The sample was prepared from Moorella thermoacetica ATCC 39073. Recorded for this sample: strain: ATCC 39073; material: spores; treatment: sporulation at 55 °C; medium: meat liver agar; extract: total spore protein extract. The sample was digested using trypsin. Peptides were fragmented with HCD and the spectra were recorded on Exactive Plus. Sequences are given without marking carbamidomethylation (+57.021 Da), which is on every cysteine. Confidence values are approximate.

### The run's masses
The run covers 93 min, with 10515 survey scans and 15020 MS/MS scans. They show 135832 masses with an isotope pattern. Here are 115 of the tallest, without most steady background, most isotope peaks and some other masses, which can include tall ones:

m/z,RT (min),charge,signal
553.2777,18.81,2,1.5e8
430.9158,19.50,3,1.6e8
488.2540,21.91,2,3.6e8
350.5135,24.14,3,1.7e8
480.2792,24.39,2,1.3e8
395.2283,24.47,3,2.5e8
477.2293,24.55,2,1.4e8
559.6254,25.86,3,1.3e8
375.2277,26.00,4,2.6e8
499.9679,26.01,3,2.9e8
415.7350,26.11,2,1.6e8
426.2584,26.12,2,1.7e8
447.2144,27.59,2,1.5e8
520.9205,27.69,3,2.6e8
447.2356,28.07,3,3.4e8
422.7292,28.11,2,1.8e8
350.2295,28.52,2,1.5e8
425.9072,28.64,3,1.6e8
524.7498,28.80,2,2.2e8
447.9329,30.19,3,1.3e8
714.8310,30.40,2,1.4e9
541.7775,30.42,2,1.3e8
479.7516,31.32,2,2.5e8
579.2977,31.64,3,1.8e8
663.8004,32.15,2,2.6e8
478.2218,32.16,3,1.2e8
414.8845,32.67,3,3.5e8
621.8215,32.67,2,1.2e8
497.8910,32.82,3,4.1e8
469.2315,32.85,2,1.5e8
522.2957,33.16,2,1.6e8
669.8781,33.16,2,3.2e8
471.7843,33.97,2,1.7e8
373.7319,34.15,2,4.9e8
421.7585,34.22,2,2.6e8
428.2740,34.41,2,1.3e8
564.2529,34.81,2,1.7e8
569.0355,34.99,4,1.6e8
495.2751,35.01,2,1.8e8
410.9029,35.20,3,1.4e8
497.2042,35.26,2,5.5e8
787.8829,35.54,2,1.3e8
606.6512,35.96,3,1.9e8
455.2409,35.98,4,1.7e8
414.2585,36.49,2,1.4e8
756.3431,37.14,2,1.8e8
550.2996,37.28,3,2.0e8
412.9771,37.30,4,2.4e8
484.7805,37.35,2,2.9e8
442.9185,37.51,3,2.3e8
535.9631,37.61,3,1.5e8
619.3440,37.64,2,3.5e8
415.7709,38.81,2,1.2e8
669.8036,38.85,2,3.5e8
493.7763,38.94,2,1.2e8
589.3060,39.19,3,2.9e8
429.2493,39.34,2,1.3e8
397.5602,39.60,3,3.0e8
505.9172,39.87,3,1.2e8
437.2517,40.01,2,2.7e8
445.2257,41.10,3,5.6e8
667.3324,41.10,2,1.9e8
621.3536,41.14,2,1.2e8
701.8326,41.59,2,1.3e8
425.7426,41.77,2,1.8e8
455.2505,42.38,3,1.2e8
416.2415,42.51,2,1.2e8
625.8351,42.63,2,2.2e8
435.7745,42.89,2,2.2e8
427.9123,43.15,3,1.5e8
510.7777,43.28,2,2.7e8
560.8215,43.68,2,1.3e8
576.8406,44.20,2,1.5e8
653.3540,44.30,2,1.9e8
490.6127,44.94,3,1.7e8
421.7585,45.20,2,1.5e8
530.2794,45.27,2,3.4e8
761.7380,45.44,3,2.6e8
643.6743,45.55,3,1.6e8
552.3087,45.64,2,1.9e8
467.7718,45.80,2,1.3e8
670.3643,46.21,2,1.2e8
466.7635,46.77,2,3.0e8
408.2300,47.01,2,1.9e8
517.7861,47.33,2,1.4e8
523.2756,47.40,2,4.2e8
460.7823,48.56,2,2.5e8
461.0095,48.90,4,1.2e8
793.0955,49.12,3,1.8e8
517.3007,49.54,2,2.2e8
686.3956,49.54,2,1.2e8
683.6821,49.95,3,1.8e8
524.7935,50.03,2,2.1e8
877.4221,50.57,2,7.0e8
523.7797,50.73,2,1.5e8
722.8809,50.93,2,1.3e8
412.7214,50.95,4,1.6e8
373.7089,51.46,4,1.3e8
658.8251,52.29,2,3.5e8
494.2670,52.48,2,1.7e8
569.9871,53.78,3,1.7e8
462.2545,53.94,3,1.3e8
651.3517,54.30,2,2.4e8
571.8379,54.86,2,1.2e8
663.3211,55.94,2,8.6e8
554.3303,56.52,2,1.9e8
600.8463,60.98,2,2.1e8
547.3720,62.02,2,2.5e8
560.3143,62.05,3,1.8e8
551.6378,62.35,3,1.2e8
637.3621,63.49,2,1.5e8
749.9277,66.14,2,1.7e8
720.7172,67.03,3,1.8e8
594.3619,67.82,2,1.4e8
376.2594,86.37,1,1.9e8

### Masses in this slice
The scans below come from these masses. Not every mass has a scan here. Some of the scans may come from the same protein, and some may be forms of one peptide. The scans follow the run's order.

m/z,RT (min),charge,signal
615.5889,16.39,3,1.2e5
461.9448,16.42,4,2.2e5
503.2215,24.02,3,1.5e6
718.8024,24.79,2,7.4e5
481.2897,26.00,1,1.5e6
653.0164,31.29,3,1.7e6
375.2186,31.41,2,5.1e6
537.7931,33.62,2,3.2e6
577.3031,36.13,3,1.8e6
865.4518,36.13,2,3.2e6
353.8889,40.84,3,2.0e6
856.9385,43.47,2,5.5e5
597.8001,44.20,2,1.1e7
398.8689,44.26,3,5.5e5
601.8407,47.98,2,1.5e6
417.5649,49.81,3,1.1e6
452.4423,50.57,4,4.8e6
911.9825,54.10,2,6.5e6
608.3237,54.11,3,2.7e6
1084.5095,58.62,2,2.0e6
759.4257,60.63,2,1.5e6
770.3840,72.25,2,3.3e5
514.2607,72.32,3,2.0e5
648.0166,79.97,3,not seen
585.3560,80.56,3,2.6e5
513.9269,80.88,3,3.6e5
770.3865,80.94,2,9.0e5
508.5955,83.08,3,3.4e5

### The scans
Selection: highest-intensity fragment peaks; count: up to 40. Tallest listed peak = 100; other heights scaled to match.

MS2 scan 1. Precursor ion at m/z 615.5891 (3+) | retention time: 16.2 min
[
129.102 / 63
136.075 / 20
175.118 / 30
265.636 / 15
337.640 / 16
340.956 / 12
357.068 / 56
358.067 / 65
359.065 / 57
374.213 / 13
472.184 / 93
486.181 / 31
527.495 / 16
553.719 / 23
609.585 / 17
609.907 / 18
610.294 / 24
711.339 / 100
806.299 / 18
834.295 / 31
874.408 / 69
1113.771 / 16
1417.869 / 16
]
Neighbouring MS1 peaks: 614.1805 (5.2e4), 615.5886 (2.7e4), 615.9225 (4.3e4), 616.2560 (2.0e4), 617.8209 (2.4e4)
Fragment assignments: [(711.339, "y6"), (874.408, "y7"), (834.295, "b7"), (486.181, "b8 2+"), (175.118, "y1"), (610.294, "y5"), (136.075, "immonium Y"), (806.299, "a7"), (609.907, "parent-NH3 3+"), (609.585, "parent-H2O 3+"), (337.640, "b6 2+")]
ID: GRGCENCHYTGYTNR
Posterior probability: 90%
Source protein: Type II secretion system protein E (GspE) (Moth_1554, Q2RI76)

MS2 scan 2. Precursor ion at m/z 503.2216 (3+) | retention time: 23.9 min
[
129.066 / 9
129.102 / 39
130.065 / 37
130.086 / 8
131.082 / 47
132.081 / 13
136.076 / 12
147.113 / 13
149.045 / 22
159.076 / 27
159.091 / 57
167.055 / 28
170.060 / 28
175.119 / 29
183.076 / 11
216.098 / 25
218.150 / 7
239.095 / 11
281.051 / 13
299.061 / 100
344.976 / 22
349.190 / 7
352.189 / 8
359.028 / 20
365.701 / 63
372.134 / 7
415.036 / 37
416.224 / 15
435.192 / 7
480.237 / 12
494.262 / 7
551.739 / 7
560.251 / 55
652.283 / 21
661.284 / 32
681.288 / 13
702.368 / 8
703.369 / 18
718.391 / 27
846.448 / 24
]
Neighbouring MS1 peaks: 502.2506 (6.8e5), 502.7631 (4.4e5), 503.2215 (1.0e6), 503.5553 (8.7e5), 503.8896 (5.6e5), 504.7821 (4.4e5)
Fragment assignments: nothing assigned
ID: no confident match

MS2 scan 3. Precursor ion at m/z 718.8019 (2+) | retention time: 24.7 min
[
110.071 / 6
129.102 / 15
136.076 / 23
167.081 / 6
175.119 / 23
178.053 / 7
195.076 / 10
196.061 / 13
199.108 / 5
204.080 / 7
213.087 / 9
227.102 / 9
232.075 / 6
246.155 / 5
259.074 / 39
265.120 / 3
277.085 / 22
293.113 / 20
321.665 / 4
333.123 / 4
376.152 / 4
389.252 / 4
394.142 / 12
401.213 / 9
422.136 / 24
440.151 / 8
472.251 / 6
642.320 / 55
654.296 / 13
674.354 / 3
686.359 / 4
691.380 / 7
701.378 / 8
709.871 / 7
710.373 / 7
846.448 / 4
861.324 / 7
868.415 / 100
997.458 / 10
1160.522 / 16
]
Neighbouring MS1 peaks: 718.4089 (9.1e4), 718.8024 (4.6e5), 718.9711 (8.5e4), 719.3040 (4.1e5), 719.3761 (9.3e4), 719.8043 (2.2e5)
Fragment assignments: [(868.415, "y8"), (642.320, "y6"), (259.074, "b2-H2O"), (422.136, "b3-H2O"), (175.119, "y1"), (136.076, "immonium Y"), (277.085, "b2"), (293.113, "internal YE"), (1160.522, "y10"), (997.458, "y9"), (401.213, "y3"), (227.102, "internal EP"), (213.087, "b2-CH4SO"), (440.151, "b3"), (199.108, "internal EP-CO"), (321.665, "y6 2+"), (376.152, "b3-CH4SO"), (265.120, "internal YE-CO")]
ID: EM[Oxidation]YEPEPGSPER
Posterior probability: 99%
Source protein: Type II secretion system protein E (GspE) (Moth_1554, Q2RI76)

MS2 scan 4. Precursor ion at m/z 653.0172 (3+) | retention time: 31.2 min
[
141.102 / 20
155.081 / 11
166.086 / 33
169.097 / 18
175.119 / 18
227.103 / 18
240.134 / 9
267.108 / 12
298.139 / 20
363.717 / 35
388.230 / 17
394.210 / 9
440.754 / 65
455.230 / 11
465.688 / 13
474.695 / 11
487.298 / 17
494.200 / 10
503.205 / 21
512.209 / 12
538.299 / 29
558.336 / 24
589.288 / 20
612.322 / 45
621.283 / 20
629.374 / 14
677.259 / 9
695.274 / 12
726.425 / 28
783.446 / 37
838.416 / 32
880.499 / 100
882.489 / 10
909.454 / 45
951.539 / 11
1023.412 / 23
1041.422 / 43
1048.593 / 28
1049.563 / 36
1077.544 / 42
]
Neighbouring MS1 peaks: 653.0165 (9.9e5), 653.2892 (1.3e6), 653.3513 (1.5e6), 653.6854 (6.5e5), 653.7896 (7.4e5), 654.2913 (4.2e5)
Fragment assignments: [(880.499, "y10"), (440.754, "y10 2+"), (909.454, "b8"), (612.322, "b5"), (1077.544, "b10"), (783.446, "y9"), (363.717, "y8 2+"), (838.416, "b7"), (726.425, "y8"), (1048.593, "y12"), (558.336, "y6"), (298.139, "internal PEA"), (141.102, "internal AP-CO"), (175.119, "y1"), (227.103, "internal PE"), (169.097, "internal AP"), (487.298, "y5"), (388.230, "y4"), (629.374, "y7"), (951.539, "y11"), (155.081, "internal PG"), (455.230, "b8 2+"), (240.134, "internal APA"), (394.210, "internal PGPAA")]
ID: ARQQQPEAPAPGPAAVVGGR
Posterior probability: 99%
Source protein: Glycine--tRNA ligase alpha subunit (glyQ, Q2RKV6)

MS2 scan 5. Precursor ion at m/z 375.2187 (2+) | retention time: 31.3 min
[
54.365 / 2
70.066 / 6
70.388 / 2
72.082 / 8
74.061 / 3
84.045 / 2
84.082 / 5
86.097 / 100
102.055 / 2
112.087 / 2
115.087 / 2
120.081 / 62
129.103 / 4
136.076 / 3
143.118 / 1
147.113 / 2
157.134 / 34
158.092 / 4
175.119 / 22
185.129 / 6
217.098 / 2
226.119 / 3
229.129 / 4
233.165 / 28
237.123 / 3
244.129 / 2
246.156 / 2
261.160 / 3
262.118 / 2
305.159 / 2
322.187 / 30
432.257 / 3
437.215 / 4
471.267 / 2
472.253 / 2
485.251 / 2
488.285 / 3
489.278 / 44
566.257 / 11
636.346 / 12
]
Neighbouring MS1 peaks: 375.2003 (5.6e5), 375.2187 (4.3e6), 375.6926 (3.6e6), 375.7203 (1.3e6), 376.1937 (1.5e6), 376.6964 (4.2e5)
Fragment assignments: [(86.097, "immonium L/I"), (120.081, "immonium F"), (489.278, "y5"), (233.165, "a2"), (175.119, "y1"), (636.346, "y6"), (72.082, "immonium V"), (229.129, "y2-NH3"), (158.092, "y1-NH3"), (432.257, "y4"), (261.160, "b2"), (226.119, "internal GSV-H2O"), (471.267, "y5-H2O"), (112.087, "immonium R-NH3"), (472.253, "y5-NH3"), (246.156, "y2"), (244.129, "internal GSV")]
ID: LFGSVAR
Posterior probability: 99%
Source protein: DNA polymerase, beta-like region (Moth_1565, Q2RI65)

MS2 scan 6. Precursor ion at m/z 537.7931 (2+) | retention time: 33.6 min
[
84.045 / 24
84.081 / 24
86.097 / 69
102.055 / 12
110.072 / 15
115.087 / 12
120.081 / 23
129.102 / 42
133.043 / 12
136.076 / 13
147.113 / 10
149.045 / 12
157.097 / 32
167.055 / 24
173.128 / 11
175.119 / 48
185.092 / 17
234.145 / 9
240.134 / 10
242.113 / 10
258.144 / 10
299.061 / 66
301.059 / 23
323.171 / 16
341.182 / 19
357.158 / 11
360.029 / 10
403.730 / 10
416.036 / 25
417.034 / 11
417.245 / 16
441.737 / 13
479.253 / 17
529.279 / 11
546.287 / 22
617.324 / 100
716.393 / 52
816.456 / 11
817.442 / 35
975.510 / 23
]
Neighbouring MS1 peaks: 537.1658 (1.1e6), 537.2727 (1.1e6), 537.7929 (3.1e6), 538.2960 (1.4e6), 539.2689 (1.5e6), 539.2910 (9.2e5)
Fragment assignments: [(617.324, "y5"), (86.097, "immonium L/I"), (716.393, "y6"), (175.119, "y1"), (129.102, "a2"), (817.442, "y7"), (157.097, "b2"), (84.045, "immonium E-H2O"), (975.510, "y9"), (546.287, "y4"), (341.182, "b4-H2O"), (479.253, "y9-H2O 2+"), (417.245, "y3"), (102.055, "immonium E"), (529.279, "parent-NH3 2+"), (240.134, "b3-H2O"), (258.144, "b3")]
ID: VGTTVAELER
Posterior probability: 99%
Source protein: Peptidoglycan-binding LysM (Moth_1303, Q2RIX3)

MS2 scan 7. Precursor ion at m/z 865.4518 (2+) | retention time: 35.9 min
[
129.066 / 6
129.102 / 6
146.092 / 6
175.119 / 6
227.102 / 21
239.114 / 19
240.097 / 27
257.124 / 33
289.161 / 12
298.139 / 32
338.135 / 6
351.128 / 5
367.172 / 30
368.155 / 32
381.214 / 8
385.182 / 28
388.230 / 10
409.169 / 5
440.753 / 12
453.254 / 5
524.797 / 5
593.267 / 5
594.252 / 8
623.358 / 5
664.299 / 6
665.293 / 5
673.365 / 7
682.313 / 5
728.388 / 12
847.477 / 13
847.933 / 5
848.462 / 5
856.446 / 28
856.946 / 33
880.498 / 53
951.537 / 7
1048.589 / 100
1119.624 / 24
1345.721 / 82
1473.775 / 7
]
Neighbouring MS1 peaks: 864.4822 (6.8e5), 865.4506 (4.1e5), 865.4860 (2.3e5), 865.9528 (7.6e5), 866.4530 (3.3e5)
Compared with scan 4, the neutral mass is about 227.14 Da lighter. The peaks in common include that scan's y1, y4, y10, y10 2+, y11 and y12. Shifted by that mass: that scan's b5 to 385.182 (b3 here), b8 to 682.313 (b6 here).
Fragment assignments: [(1048.589, "y12"), (1345.721, "y15"), (880.498, "y10"), (856.946, "parent-NH3 2+"), (257.124, "b2"), (368.155, "b3-NH3"), (298.139, "internal PEA"), (367.172, "b3-H2O"), (856.446, "parent-H2O 2+"), (385.182, "b3"), (240.097, "b2-NH3"), (1119.624, "y13"), (227.102, "internal PE"), (239.114, "b2-H2O"), (728.388, "y16-H2O 2+"), (440.753, "y10 2+"), (289.161, "y3"), (388.230, "y4"), (594.252, "b5-NH3"), (1473.775, "y16"), (673.365, "y15 2+"), (951.537, "y11"), (664.299, "b6-H2O"), (175.119, "y1"), (593.267, "b5-H2O"), (665.293, "b6-NH3"), (682.313, "b6"), (524.797, "y12 2+")]
ID: QQQPEAPAPGPAAVVGGR
Posterior probability: 99%
Source protein: Glycine--tRNA ligase alpha subunit (glyQ, Q2RKV6)

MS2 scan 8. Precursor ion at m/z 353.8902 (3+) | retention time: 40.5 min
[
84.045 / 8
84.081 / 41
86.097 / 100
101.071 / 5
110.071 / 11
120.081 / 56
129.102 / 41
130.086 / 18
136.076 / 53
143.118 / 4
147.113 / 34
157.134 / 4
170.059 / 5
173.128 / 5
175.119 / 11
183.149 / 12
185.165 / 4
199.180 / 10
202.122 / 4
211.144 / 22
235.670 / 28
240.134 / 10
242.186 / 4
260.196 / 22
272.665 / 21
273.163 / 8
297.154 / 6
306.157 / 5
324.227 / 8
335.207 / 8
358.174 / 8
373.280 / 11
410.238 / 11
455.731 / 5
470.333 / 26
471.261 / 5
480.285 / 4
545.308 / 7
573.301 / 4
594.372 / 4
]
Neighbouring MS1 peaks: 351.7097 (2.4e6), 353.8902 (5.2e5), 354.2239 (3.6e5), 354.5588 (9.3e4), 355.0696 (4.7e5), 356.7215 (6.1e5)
Fragment assignments: [(86.097, "immonium L/I"), (120.081, "b2-H2O 2+"), (136.076, "immonium Y"), (129.102, "y1-H2O"), (84.081, "immonium K-NH3"), (147.113, "y1"), (235.670, "y4 2+"), (470.333, "y4"), (211.144, "internal PL"), (260.196, "y2"), (130.086, "y1-NH3"), (183.149, "internal PL-CO"), (410.238, "b4-NH3"), (373.280, "y3"), (240.134, "b2-NH3"), (324.227, "internal PLL"), (84.045, "immonium Q-NH3"), (101.071, "a1"), (573.301, "b5-NH3"), (242.186, "y2-H2O")]
ID: QKLGYPLLK
Posterior probability: 99%
Source protein: Glycine--tRNA ligase alpha subunit (glyQ, Q2RKV6)

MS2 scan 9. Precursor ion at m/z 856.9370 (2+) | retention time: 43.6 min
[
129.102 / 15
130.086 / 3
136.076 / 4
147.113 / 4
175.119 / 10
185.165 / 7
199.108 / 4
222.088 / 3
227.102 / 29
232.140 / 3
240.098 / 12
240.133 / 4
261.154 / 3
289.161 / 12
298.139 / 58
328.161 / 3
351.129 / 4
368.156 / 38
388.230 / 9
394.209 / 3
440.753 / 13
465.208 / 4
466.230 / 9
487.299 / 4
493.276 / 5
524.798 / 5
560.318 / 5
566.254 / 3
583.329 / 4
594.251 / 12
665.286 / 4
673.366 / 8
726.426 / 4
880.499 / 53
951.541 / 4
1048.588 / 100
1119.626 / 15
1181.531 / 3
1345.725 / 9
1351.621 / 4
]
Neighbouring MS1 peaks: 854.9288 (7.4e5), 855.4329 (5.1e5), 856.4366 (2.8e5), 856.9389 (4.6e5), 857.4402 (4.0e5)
Relative to scan 7, the neutral mass is about 17.03 Da lighter. Shared peaks include that scan's y10, y10 2+, y11, y12, y12 2+, y13, y15 and y15 2+. Shifted by that mass: scan 7's b2 to 240.098, b3 to 368.156, b6 to 665.286.
Fragment assignments: [(1048.588, "y12"), (298.139, "internal PEA"), (880.499, "y10"), (368.156, "b3"), (227.102, "internal PE"), (1119.626, "y13"), (440.753, "y10 2+"), (240.098, "b2"), (289.161, "y3"), (594.251, "b5"), (175.119, "y1"), (1345.725, "y15"), (466.230, "internal PEAPA"), (388.230, "y4"), (673.366, "y15 2+"), (560.318, "y13 2+"), (493.276, "internal PGPAAV"), (524.798, "y12 2+"), (726.426, "y8"), (199.108, "internal PE-CO"), (951.541, "y11"), (351.129, "b3-NH3"), (665.286, "b6"), (487.299, "y5"), (465.208, "b4"), (240.133, "internal APA"), (232.140, "y2"), (222.088, "b2-H2O"), (394.209, "internal PGPAA"), (566.254, "a5")]
ID: [Gln->pyro-Glu]-QQQPEAPAPGPAAVVGGR
Posterior probability: 99%
Source protein: Glycine--tRNA ligase alpha subunit (glyQ, Q2RKV6)

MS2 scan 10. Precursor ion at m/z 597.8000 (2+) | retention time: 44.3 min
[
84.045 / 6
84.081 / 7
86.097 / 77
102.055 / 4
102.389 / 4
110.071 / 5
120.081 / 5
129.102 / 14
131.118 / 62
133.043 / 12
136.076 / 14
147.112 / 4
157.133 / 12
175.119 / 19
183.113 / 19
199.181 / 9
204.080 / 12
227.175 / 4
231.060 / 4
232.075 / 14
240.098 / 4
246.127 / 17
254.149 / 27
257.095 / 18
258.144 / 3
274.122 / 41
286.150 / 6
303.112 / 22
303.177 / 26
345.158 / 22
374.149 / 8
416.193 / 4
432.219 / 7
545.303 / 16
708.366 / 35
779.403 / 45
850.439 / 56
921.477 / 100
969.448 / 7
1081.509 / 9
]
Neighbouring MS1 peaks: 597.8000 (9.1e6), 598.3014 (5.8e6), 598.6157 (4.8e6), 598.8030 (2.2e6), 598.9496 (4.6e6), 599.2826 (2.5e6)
Fragment assignments: [(921.477, "y8"), (86.097, "immonium L/I"), (850.439, "y7"), (779.403, "y6"), (274.122, "b2"), (708.366, "y5"), (303.177, "y2"), (303.112, "internal CAA"), (345.158, "b3"), (175.119, "y1"), (246.127, "a2"), (545.303, "y4"), (136.076, "immonium Y"), (232.075, "internal CA"), (133.043, "immonium C(cam)"), (204.080, "internal CA-CO"), (1081.509, "y9"), (374.149, "internal CAAA"), (432.219, "y3"), (286.150, "y2-NH3"), (84.045, "immonium E-H2O"), (102.055, "immonium E"), (416.193, "b4")]
ID: LCAAAYLEQR
Posterior probability: 99%
Source protein: Glycine--tRNA ligase alpha subunit (glyQ, Q2RKV6)

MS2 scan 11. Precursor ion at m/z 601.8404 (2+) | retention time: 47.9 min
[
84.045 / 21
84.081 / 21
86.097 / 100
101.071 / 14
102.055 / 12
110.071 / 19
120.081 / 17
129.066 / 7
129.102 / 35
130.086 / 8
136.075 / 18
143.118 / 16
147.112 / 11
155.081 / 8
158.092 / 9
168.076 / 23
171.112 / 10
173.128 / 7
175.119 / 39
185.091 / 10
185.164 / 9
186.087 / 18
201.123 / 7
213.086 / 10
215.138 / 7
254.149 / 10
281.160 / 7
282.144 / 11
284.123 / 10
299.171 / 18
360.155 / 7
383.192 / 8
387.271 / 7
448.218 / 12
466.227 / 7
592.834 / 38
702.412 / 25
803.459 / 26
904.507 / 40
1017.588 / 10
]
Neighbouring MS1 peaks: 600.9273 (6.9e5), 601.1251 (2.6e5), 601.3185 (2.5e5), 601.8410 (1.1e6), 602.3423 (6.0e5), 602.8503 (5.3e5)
Fragment assignments: [(86.097, "immonium L/I"), (904.507, "y8"), (175.119, "y1"), (592.834, "parent-H2O 2+"), (803.459, "y7"), (702.412, "y6"), (168.076, "b2-H2O"), (84.045, "immonium E-H2O"), (299.171, "b3"), (186.087, "b2"), (143.118, "internal GI-CO"), (101.071, "a1"), (102.055, "immonium E"), (282.144, "b3-NH3"), (171.112, "internal GI"), (1017.588, "y9"), (158.092, "a2"), (383.192, "b4-NH3"), (215.138, "internal IT"), (281.160, "b3-H2O"), (387.271, "y3"), (173.128, "internal TV-CO"), (201.123, "internal TV")]
ID: QGITTVSEVLR
Posterior probability: 99%
Source protein: Type II secretion system protein E (GspE) (Moth_1554, Q2RI76)

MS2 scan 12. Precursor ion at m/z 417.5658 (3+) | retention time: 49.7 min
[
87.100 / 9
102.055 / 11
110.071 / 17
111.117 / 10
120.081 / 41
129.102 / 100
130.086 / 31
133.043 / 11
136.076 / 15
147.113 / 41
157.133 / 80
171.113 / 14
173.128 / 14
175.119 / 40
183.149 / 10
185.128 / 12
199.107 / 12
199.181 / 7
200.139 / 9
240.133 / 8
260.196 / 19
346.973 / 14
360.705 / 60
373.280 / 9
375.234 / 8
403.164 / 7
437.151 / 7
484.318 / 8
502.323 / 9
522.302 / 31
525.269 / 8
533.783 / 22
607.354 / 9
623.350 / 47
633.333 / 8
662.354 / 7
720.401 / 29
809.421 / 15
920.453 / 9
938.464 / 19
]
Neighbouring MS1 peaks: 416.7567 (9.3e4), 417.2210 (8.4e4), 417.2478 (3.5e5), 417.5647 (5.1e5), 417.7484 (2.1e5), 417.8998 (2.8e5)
Fragment assignments: [(129.102, "y1-H2O"), (157.133, "a2"), (147.113, "y1"), (120.081, "immonium F"), (130.086, "y1-NH3"), (533.783, "y8 2+"), (938.464, "y7"), (260.196, "y2"), (809.421, "y6"), (185.128, "b2"), (133.043, "immonium C(cam)"), (102.055, "immonium E"), (502.323, "y4"), (373.280, "y3"), (920.453, "y7-H2O"), (525.269, "y8-NH3 2+"), (403.164, "internal CEL"), (662.354, "y5"), (437.151, "internal EFC")]
ID: AIKEFCELLK
Posterior probability: 99%
Source protein: DNA polymerase, beta-like region (Moth_1565, Q2RI65)
Likely interfering peptide: IPTFSLR (2+, m/z 417.25): y1 175.119, y3 375.234, y4 522.302, y5 623.350, y6 720.401

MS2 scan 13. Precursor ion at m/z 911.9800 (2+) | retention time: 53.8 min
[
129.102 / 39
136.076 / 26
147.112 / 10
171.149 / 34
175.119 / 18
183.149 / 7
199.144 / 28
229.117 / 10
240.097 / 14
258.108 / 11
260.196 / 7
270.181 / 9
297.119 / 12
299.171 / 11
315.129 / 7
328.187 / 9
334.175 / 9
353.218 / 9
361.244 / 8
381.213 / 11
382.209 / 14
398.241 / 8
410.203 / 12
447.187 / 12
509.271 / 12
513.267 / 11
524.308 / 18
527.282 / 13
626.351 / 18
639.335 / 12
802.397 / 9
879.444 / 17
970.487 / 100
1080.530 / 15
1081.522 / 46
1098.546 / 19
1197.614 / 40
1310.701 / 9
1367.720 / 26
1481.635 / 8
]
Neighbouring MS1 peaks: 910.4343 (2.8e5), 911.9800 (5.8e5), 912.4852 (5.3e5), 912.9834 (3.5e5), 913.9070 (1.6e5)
Fragment assignments: [(970.487, "y8"), (1081.522, "y9-NH3"), (1197.614, "y10"), (129.102, "y1-H2O"), (171.149, "a2"), (199.144, "b2"), (136.076, "immonium Y"), (1367.720, "y12"), (1098.546, "y9"), (524.308, "y4"), (626.351, "b6"), (1080.530, "y9-H2O"), (240.097, "internal EQ-H2O"), (639.335, "y5"), (297.119, "internal EQG-H2O"), (447.187, "internal PAYD"), (299.171, "internal QGL"), (258.108, "internal EQ"), (513.267, "b5"), (147.112, "y1"), (229.117, "internal VE"), (328.187, "b3"), (1310.701, "y11"), (802.397, "y6"), (270.181, "internal GLV"), (361.244, "y3"), (398.241, "internal QGLV"), (260.196, "y2"), (315.129, "internal EQG")]
ID: VVEQGLVQPAYDYTLK
Posterior probability: 99%
Source protein: Glycine--tRNA ligase alpha subunit (glyQ, Q2RKV6)

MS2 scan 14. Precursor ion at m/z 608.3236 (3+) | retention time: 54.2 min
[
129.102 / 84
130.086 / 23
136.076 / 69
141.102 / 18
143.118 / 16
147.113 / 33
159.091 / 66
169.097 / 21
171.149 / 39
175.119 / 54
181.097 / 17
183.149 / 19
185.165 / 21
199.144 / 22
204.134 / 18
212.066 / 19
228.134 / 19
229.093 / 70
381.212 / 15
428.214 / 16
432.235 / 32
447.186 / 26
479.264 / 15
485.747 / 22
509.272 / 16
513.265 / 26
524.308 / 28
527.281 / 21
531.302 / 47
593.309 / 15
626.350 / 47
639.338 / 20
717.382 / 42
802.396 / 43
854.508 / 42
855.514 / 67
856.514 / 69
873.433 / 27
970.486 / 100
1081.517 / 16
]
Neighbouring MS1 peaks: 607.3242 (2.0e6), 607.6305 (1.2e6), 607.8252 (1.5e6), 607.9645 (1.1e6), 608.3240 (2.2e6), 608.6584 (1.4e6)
The same neutral mass as scan 13, at another charge and at about the same time. Recurring here: that scan's b2, b5, b6, y1, y4, y5, y6 and y8.
Fragment assignments: [(970.486, "y8"), (129.102, "y1-H2O"), (136.076, "immonium Y"), (626.350, "b6"), (802.396, "y6"), (171.149, "a2"), (147.113, "y1"), (524.308, "y4"), (873.433, "y7"), (513.265, "b5"), (447.186, "internal PAYD"), (130.086, "y1-NH3"), (485.747, "y8 2+"), (199.144, "b2"), (639.338, "y5"), (1081.517, "y9-NH3"), (428.214, "y7-H2O 2+")]
ID: VVEQGLVQPAYDYTLK
Posterior probability: 99%
Source protein: Glycine--tRNA ligase alpha subunit (glyQ, Q2RKV6)

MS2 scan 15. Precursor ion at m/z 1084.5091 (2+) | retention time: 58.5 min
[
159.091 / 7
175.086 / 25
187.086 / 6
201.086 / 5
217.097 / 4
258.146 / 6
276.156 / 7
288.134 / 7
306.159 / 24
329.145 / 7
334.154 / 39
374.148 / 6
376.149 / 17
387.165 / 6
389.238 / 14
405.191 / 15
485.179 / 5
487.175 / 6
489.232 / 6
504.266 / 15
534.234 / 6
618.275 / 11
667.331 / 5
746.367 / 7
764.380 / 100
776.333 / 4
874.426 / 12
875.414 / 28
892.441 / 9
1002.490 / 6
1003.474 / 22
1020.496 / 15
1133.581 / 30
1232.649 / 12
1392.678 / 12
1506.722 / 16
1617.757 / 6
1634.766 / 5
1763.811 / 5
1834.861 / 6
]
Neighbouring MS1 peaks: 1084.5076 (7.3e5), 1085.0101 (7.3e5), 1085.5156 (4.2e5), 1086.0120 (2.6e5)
Fragment assignments: [(764.380, "y6"), (334.154, "b2"), (1133.581, "y9"), (875.414, "y7-NH3"), (306.159, "a2"), (1003.474, "y8-NH3"), (376.149, "internal PYD"), (1506.722, "y12"), (1020.496, "y8"), (405.191, "b3"), (504.266, "y4"), (389.238, "y3"), (1232.649, "y10"), (1392.678, "y11"), (874.426, "y7-H2O"), (618.275, "internal PYDLE"), (892.441, "y7"), (276.156, "y2"), (746.367, "y6-H2O"), (159.091, "immonium W"), (329.145, "internal AEQ"), (489.232, "internal PYDL"), (1834.861, "y15"), (1002.490, "y8-H2O"), (534.234, "b4"), (1617.757, "y13-NH3"), (258.146, "y2-H2O"), (387.165, "internal WAE"), (374.148, "internal NCV"), (1634.766, "y13"), (201.086, "internal AE"), (1763.811, "y14"), (667.331, "y5"), (776.333, "b6")]
ID: FWAEQNCVIQQPYDLEK
Posterior probability: 99%
Source protein: Glycine--tRNA ligase alpha subunit (glyQ, Q2RKV6)

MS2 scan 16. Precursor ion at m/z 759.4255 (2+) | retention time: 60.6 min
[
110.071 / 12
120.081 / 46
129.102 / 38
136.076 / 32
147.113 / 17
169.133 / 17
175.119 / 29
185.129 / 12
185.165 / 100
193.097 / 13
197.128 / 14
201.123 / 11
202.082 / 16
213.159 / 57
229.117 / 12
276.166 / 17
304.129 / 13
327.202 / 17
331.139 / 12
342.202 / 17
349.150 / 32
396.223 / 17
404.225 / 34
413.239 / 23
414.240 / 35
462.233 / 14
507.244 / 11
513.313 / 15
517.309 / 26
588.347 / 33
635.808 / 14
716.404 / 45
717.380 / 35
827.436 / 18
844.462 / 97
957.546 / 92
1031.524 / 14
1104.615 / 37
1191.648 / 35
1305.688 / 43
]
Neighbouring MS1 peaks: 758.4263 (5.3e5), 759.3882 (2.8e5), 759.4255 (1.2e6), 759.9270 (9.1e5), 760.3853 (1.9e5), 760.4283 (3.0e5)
Fragment assignments: [(185.165, "a2"), (844.462, "y7"), (957.546, "y8"), (213.159, "b2"), (120.081, "immonium F"), (716.404, "y6"), (1305.688, "y11"), (1104.615, "y9"), (1191.648, "y10"), (404.225, "y3"), (588.347, "y5"), (349.150, "internal NSF"), (175.119, "y1"), (517.309, "y4"), (827.436, "y7-NH3"), (327.202, "b3"), (276.166, "y2"), (396.223, "b4-H2O"), (202.082, "internal NS"), (462.233, "internal NSFI"), (185.129, "internal AI"), (331.139, "internal NSF-H2O")]
ID: LVNSFIQQAIQTR
Posterior probability: 99%
Source protein: Type II secretion system protein E (GspE) (Moth_1554, Q2RI76)

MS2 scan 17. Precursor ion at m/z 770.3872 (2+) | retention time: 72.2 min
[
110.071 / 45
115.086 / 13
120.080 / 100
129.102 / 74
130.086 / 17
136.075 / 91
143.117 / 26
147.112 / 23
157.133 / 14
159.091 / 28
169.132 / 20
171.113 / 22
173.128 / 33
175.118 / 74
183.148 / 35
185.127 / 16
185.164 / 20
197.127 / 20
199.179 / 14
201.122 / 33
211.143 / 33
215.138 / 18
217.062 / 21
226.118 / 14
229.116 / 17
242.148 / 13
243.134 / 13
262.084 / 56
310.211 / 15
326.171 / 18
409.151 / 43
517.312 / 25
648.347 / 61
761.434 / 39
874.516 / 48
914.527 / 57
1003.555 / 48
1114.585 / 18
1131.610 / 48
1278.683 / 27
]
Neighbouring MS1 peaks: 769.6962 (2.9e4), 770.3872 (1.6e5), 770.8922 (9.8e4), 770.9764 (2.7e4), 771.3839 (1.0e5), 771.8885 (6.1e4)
Fragment assignments: [(120.080, "immonium F"), (175.118, "y1"), (648.347, "y5"), (262.084, "b2"), (1131.610, "y9"), (1003.555, "y8"), (874.516, "y7"), (409.151, "b3"), (761.434, "y6"), (1278.683, "y10"), (517.312, "y4"), (197.127, "internal TL-H2O"), (215.138, "internal TL"), (1114.585, "y9-NH3"), (242.148, "internal LQ"), (243.134, "internal EL")]
ID: M[Oxidation]NFQELIMTLQR
Posterior probability: 99%
Source protein: Glycine--tRNA ligase alpha subunit (glyQ, Q2RKV6)

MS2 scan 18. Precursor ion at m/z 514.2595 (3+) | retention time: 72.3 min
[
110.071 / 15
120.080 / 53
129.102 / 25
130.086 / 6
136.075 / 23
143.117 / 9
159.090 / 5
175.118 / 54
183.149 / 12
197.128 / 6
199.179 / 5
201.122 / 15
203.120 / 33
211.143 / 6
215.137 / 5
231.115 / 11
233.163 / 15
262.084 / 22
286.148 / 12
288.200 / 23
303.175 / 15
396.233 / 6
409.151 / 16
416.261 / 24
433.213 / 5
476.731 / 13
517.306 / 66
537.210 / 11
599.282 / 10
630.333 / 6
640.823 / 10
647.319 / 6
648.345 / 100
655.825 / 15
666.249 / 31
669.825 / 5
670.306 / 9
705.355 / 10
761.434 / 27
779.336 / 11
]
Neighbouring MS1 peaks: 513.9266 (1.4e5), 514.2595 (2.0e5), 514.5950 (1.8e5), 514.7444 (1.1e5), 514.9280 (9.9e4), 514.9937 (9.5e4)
Fragment assignments: [(648.345, "y5"), (517.306, "y4"), (175.118, "y1"), (120.080, "immonium F"), (666.249, "b5"), (761.434, "y6"), (416.261, "y3"), (262.084, "b2"), (409.151, "b3"), (303.175, "y2"), (286.148, "y2-NH3"), (537.210, "b4"), (779.336, "b6"), (630.333, "y5-H2O"), (197.128, "internal TL-H2O"), (215.137, "internal TL")]
ID: M[Oxidation]NFQELIMTLQR as its M+1 isotope
Posterior probability: 99%
Source protein: Glycine--tRNA ligase alpha subunit (glyQ, Q2RKV6)

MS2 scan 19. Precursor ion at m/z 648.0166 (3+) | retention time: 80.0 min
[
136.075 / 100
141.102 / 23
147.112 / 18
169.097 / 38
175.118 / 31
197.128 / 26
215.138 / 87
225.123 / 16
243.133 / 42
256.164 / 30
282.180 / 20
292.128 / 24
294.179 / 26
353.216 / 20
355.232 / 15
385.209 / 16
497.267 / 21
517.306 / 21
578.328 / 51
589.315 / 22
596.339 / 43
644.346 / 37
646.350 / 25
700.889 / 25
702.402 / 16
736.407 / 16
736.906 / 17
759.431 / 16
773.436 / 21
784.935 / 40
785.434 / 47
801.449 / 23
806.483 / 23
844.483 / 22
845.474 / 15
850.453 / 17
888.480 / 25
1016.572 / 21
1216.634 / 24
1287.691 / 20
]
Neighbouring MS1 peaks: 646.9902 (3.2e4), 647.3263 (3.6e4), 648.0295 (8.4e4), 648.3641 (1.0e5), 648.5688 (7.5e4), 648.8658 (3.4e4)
Fragment assignments: [(215.138, "a2"), (785.434, "y15 2+ M+1"), (243.133, "b2"), (784.935, "y15 2+"), (169.097, "internal PA"), (644.346, "y12 2+"), (175.118, "y1"), (256.164, "internal AIA"), (888.480, "y8"), (700.889, "y13 2+"), (646.350, "y6"), (141.102, "internal PA-CO"), (1016.572, "y9"), (517.306, "y5"), (353.216, "internal PAIA"), (1287.691, "y12"), (282.180, "internal PAI"), (736.906, "y14 2+ M+1"), (850.453, "y16 2+"), (759.431, "y7"), (225.123, "b2-H2O"), (385.209, "internal IAAE"), (736.407, "y14 2+")]
ID: EIMPAIAAEKEIEAALSR
Posterior probability: 99%
Source protein: Type II secretion system protein E (GspE) (Moth_1554, Q2RI76)

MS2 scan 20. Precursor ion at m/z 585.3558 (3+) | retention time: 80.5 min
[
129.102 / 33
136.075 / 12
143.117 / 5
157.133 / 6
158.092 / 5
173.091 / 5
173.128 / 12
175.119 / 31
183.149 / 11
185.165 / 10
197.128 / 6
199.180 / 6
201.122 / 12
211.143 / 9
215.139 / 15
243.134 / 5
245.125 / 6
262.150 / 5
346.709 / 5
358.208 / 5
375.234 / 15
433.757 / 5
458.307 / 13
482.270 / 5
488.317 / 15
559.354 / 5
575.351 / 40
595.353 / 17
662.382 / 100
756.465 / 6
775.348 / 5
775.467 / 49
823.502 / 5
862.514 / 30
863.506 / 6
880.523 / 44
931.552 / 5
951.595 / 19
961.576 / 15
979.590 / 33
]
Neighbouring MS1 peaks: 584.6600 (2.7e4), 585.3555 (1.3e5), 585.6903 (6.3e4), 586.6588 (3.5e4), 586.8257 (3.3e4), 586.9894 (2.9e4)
Fragment assignments: [(662.382, "y6"), (775.467, "y7"), (880.523, "b8"), (575.351, "y5"), (979.590, "b9"), (175.119, "y1"), (862.514, "b8-H2O"), (951.595, "a9"), (595.353, "b5-H2O"), (215.139, "a2"), (961.576, "b9-H2O"), (488.317, "y4"), (375.234, "y3"), (201.122, "internal LS"), (173.128, "internal LS-CO"), (183.149, "internal LP-CO"), (211.143, "internal LP"), (245.125, "y2-NH3"), (756.465, "y14 2+"), (346.709, "b6-H2O 2+"), (931.552, "y9"), (243.134, "b2"), (158.092, "y1-NH3"), (262.150, "y2"), (358.208, "y3-NH3"), (823.502, "b7"), (482.270, "b4-H2O")]
ID: ELTRLPLGVLSSLISR
Posterior probability: 99%
Source protein: Type II secretion system protein E (GspE) (Moth_1554, Q2RI76)

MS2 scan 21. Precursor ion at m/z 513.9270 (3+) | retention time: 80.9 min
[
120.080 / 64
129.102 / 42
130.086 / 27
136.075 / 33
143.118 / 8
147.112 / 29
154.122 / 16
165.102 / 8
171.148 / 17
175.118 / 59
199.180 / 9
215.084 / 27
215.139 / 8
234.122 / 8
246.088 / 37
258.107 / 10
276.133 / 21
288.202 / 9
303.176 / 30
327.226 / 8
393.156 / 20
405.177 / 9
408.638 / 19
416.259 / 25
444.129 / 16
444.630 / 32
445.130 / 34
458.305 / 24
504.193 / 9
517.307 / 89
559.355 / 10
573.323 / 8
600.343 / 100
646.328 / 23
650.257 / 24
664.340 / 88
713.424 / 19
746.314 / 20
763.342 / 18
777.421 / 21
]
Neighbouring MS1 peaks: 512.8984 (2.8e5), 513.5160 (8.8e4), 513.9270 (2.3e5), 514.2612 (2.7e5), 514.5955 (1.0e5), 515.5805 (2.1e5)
Fragment assignments: [(600.343, "y5-CH4SO"), (517.307, "y4"), (664.340, "y5"), (120.080, "immonium F"), (175.118, "y1"), (246.088, "b2"), (303.176, "y2"), (416.259, "y3"), (650.257, "b5"), (646.328, "y5-H2O"), (777.421, "y6"), (276.133, "internal FQ"), (746.314, "b6-NH3"), (393.156, "b3"), (713.424, "y6-CH4SO"), (763.342, "b6"), (258.107, "internal QE"), (504.193, "b4-NH3"), (405.177, "internal FQE"), (215.139, "internal TL")]
ID: MNFQELIM[Oxidation]TLQR
Posterior probability: 99%
Source protein: Glycine--tRNA ligase alpha subunit (glyQ, Q2RKV6)

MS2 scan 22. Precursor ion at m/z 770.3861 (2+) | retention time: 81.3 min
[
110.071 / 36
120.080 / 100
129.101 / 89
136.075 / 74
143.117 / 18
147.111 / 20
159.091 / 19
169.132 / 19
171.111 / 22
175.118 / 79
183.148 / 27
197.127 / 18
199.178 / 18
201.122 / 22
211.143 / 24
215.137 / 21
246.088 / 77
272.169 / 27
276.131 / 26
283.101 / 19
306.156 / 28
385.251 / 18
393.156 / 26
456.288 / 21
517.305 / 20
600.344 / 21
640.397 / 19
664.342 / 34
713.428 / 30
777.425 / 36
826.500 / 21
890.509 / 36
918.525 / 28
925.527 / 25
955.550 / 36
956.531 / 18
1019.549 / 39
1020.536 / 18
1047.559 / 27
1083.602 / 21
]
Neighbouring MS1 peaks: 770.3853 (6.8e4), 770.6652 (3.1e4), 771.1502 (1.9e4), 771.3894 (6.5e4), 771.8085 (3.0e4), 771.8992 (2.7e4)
The same neutral mass as scan 21, in a different charge state and at about the same time. Recurring here: that scan's b2, b3, y1, y4, y5 and y6.
Fragment assignments: [(120.080, "immonium F"), (175.118, "y1"), (246.088, "b2"), (1019.549, "y8"), (890.509, "y7"), (777.425, "y6"), (955.550, "y8-CH4SO"), (664.342, "y5"), (713.428, "y6-CH4SO"), (393.156, "b3"), (600.344, "y5-CH4SO"), (1083.602, "y9-CH4SO"), (517.305, "y4")]
ID: MNFQELIM[Oxidation]TLQR
Posterior probability: 99%
Source protein: Glycine--tRNA ligase alpha subunit (glyQ, Q2RKV6)

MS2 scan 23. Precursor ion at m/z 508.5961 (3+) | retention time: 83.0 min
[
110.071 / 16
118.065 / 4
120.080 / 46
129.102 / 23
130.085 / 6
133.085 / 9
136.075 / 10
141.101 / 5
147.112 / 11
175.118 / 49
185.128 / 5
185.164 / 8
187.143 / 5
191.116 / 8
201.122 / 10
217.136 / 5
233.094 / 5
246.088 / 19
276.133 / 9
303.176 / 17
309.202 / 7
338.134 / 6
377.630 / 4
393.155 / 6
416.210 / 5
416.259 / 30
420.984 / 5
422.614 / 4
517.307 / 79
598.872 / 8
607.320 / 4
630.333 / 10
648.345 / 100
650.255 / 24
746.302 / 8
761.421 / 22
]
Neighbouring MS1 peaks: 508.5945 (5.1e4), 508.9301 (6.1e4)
Compared with scan 22, the neutral mass is about 15.99 Da lighter. The peaks in common include scan 22's b2, b3, y1 and y4. Moved by the same mass: that scan's y5 to 648.345, y6 to 761.421.
Fragment assignments: [(648.345, "y5"), (517.307, "y4"), (175.118, "y1"), (120.080, "immonium F"), (416.259, "y3"), (650.255, "b5"), (761.421, "y6"), (246.088, "b2"), (303.176, "y2"), (630.333, "y5-H2O"), (276.133, "internal FQ"), (393.155, "b3"), (233.094, "internal MT")]
ID: MNFQELIMTLQR
Posterior probability: 99%
Source protein: Glycine--tRNA ligase alpha subunit (glyQ, Q2RKV6)

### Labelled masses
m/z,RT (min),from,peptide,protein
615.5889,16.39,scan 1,GRGCENCHYTGYTNR,Type II secretion system protein E (GspE) (Q2RI76)
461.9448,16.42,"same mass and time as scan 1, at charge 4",GRGCENCHYTGYTNR,Type II secretion system protein E (GspE) (Q2RI76)
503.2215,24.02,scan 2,unknown,-
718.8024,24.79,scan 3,EM[Oxidation]YEPEPGSPER,Type II secretion system protein E (GspE) (Q2RI76)
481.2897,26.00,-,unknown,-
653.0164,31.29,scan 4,ARQQQPEAPAPGPAAVVGGR,glyQ
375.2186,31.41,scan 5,LFGSVAR,"DNA polymerase, beta-like region (Q2RI65)"
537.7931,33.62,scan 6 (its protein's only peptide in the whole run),VGTTVAELER,Peptidoglycan-binding LysM (Q2RIX3) (rests on one peptide)
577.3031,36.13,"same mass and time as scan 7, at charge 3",QQQPEAPAPGPAAVVGGR,glyQ
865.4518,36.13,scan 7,QQQPEAPAPGPAAVVGGR,glyQ
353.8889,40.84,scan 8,QKLGYPLLK,glyQ
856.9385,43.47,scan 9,[Gln->pyro-Glu]-QQQPEAPAPGPAAVVGGR,glyQ
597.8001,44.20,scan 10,LCAAAYLEQR,glyQ
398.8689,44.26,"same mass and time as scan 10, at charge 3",LCAAAYLEQR,glyQ
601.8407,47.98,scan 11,QGITTVSEVLR,Type II secretion system protein E (GspE) (Q2RI76)
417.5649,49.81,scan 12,AIKEFCELLK,"DNA polymerase, beta-like region (Q2RI65)"
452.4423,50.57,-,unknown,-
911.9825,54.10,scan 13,VVEQGLVQPAYDYTLK,glyQ
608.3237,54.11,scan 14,VVEQGLVQPAYDYTLK,glyQ
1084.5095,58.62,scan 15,FWAEQNCVIQQPYDLEK,glyQ
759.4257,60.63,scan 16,LVNSFIQQAIQTR,Type II secretion system protein E (GspE) (Q2RI76)
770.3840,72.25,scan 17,M[Oxidation]NFQELIMTLQR,glyQ
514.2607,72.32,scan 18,M[Oxidation]NFQELIMTLQR as its M+1 isotope,glyQ
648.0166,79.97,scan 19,EIMPAIAAEKEIEAALSR,Type II secretion system protein E (GspE) (Q2RI76)
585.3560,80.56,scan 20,ELTRLPLGVLSSLISR,Type II secretion system protein E (GspE) (Q2RI76)
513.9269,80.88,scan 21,MNFQELIM[Oxidation]TLQR,glyQ
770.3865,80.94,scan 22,MNFQELIM[Oxidation]TLQR,glyQ
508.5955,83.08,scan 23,MNFQELIMTLQR,glyQ

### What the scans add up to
- Scans 1, 3, 11, 16, 19 and 20: 6 peptides of Type II secretion system protein E (GspE) (Moth_1554, Q2RI76). These scans cover residues 122-139, 176-188, 213-228, 452-463, 475-489 and 537-547 of its 553 residues.
- Scans 4, 7, 8, 9, 10, 13, 14, 15, 17, 18, 21, 22 and 23: 7 peptides of Glycine--tRNA ligase alpha subunit (glyQ, Q2RKV6). These scans cover residues 1-29, 223-238 and 270-308 of its 319 residues.
- Scans 5 and 12: 2 peptides of DNA polymerase, beta-like region (Moth_1565, Q2RI65). These scans cover residues 12-21 and 33-39 of its 111 residues.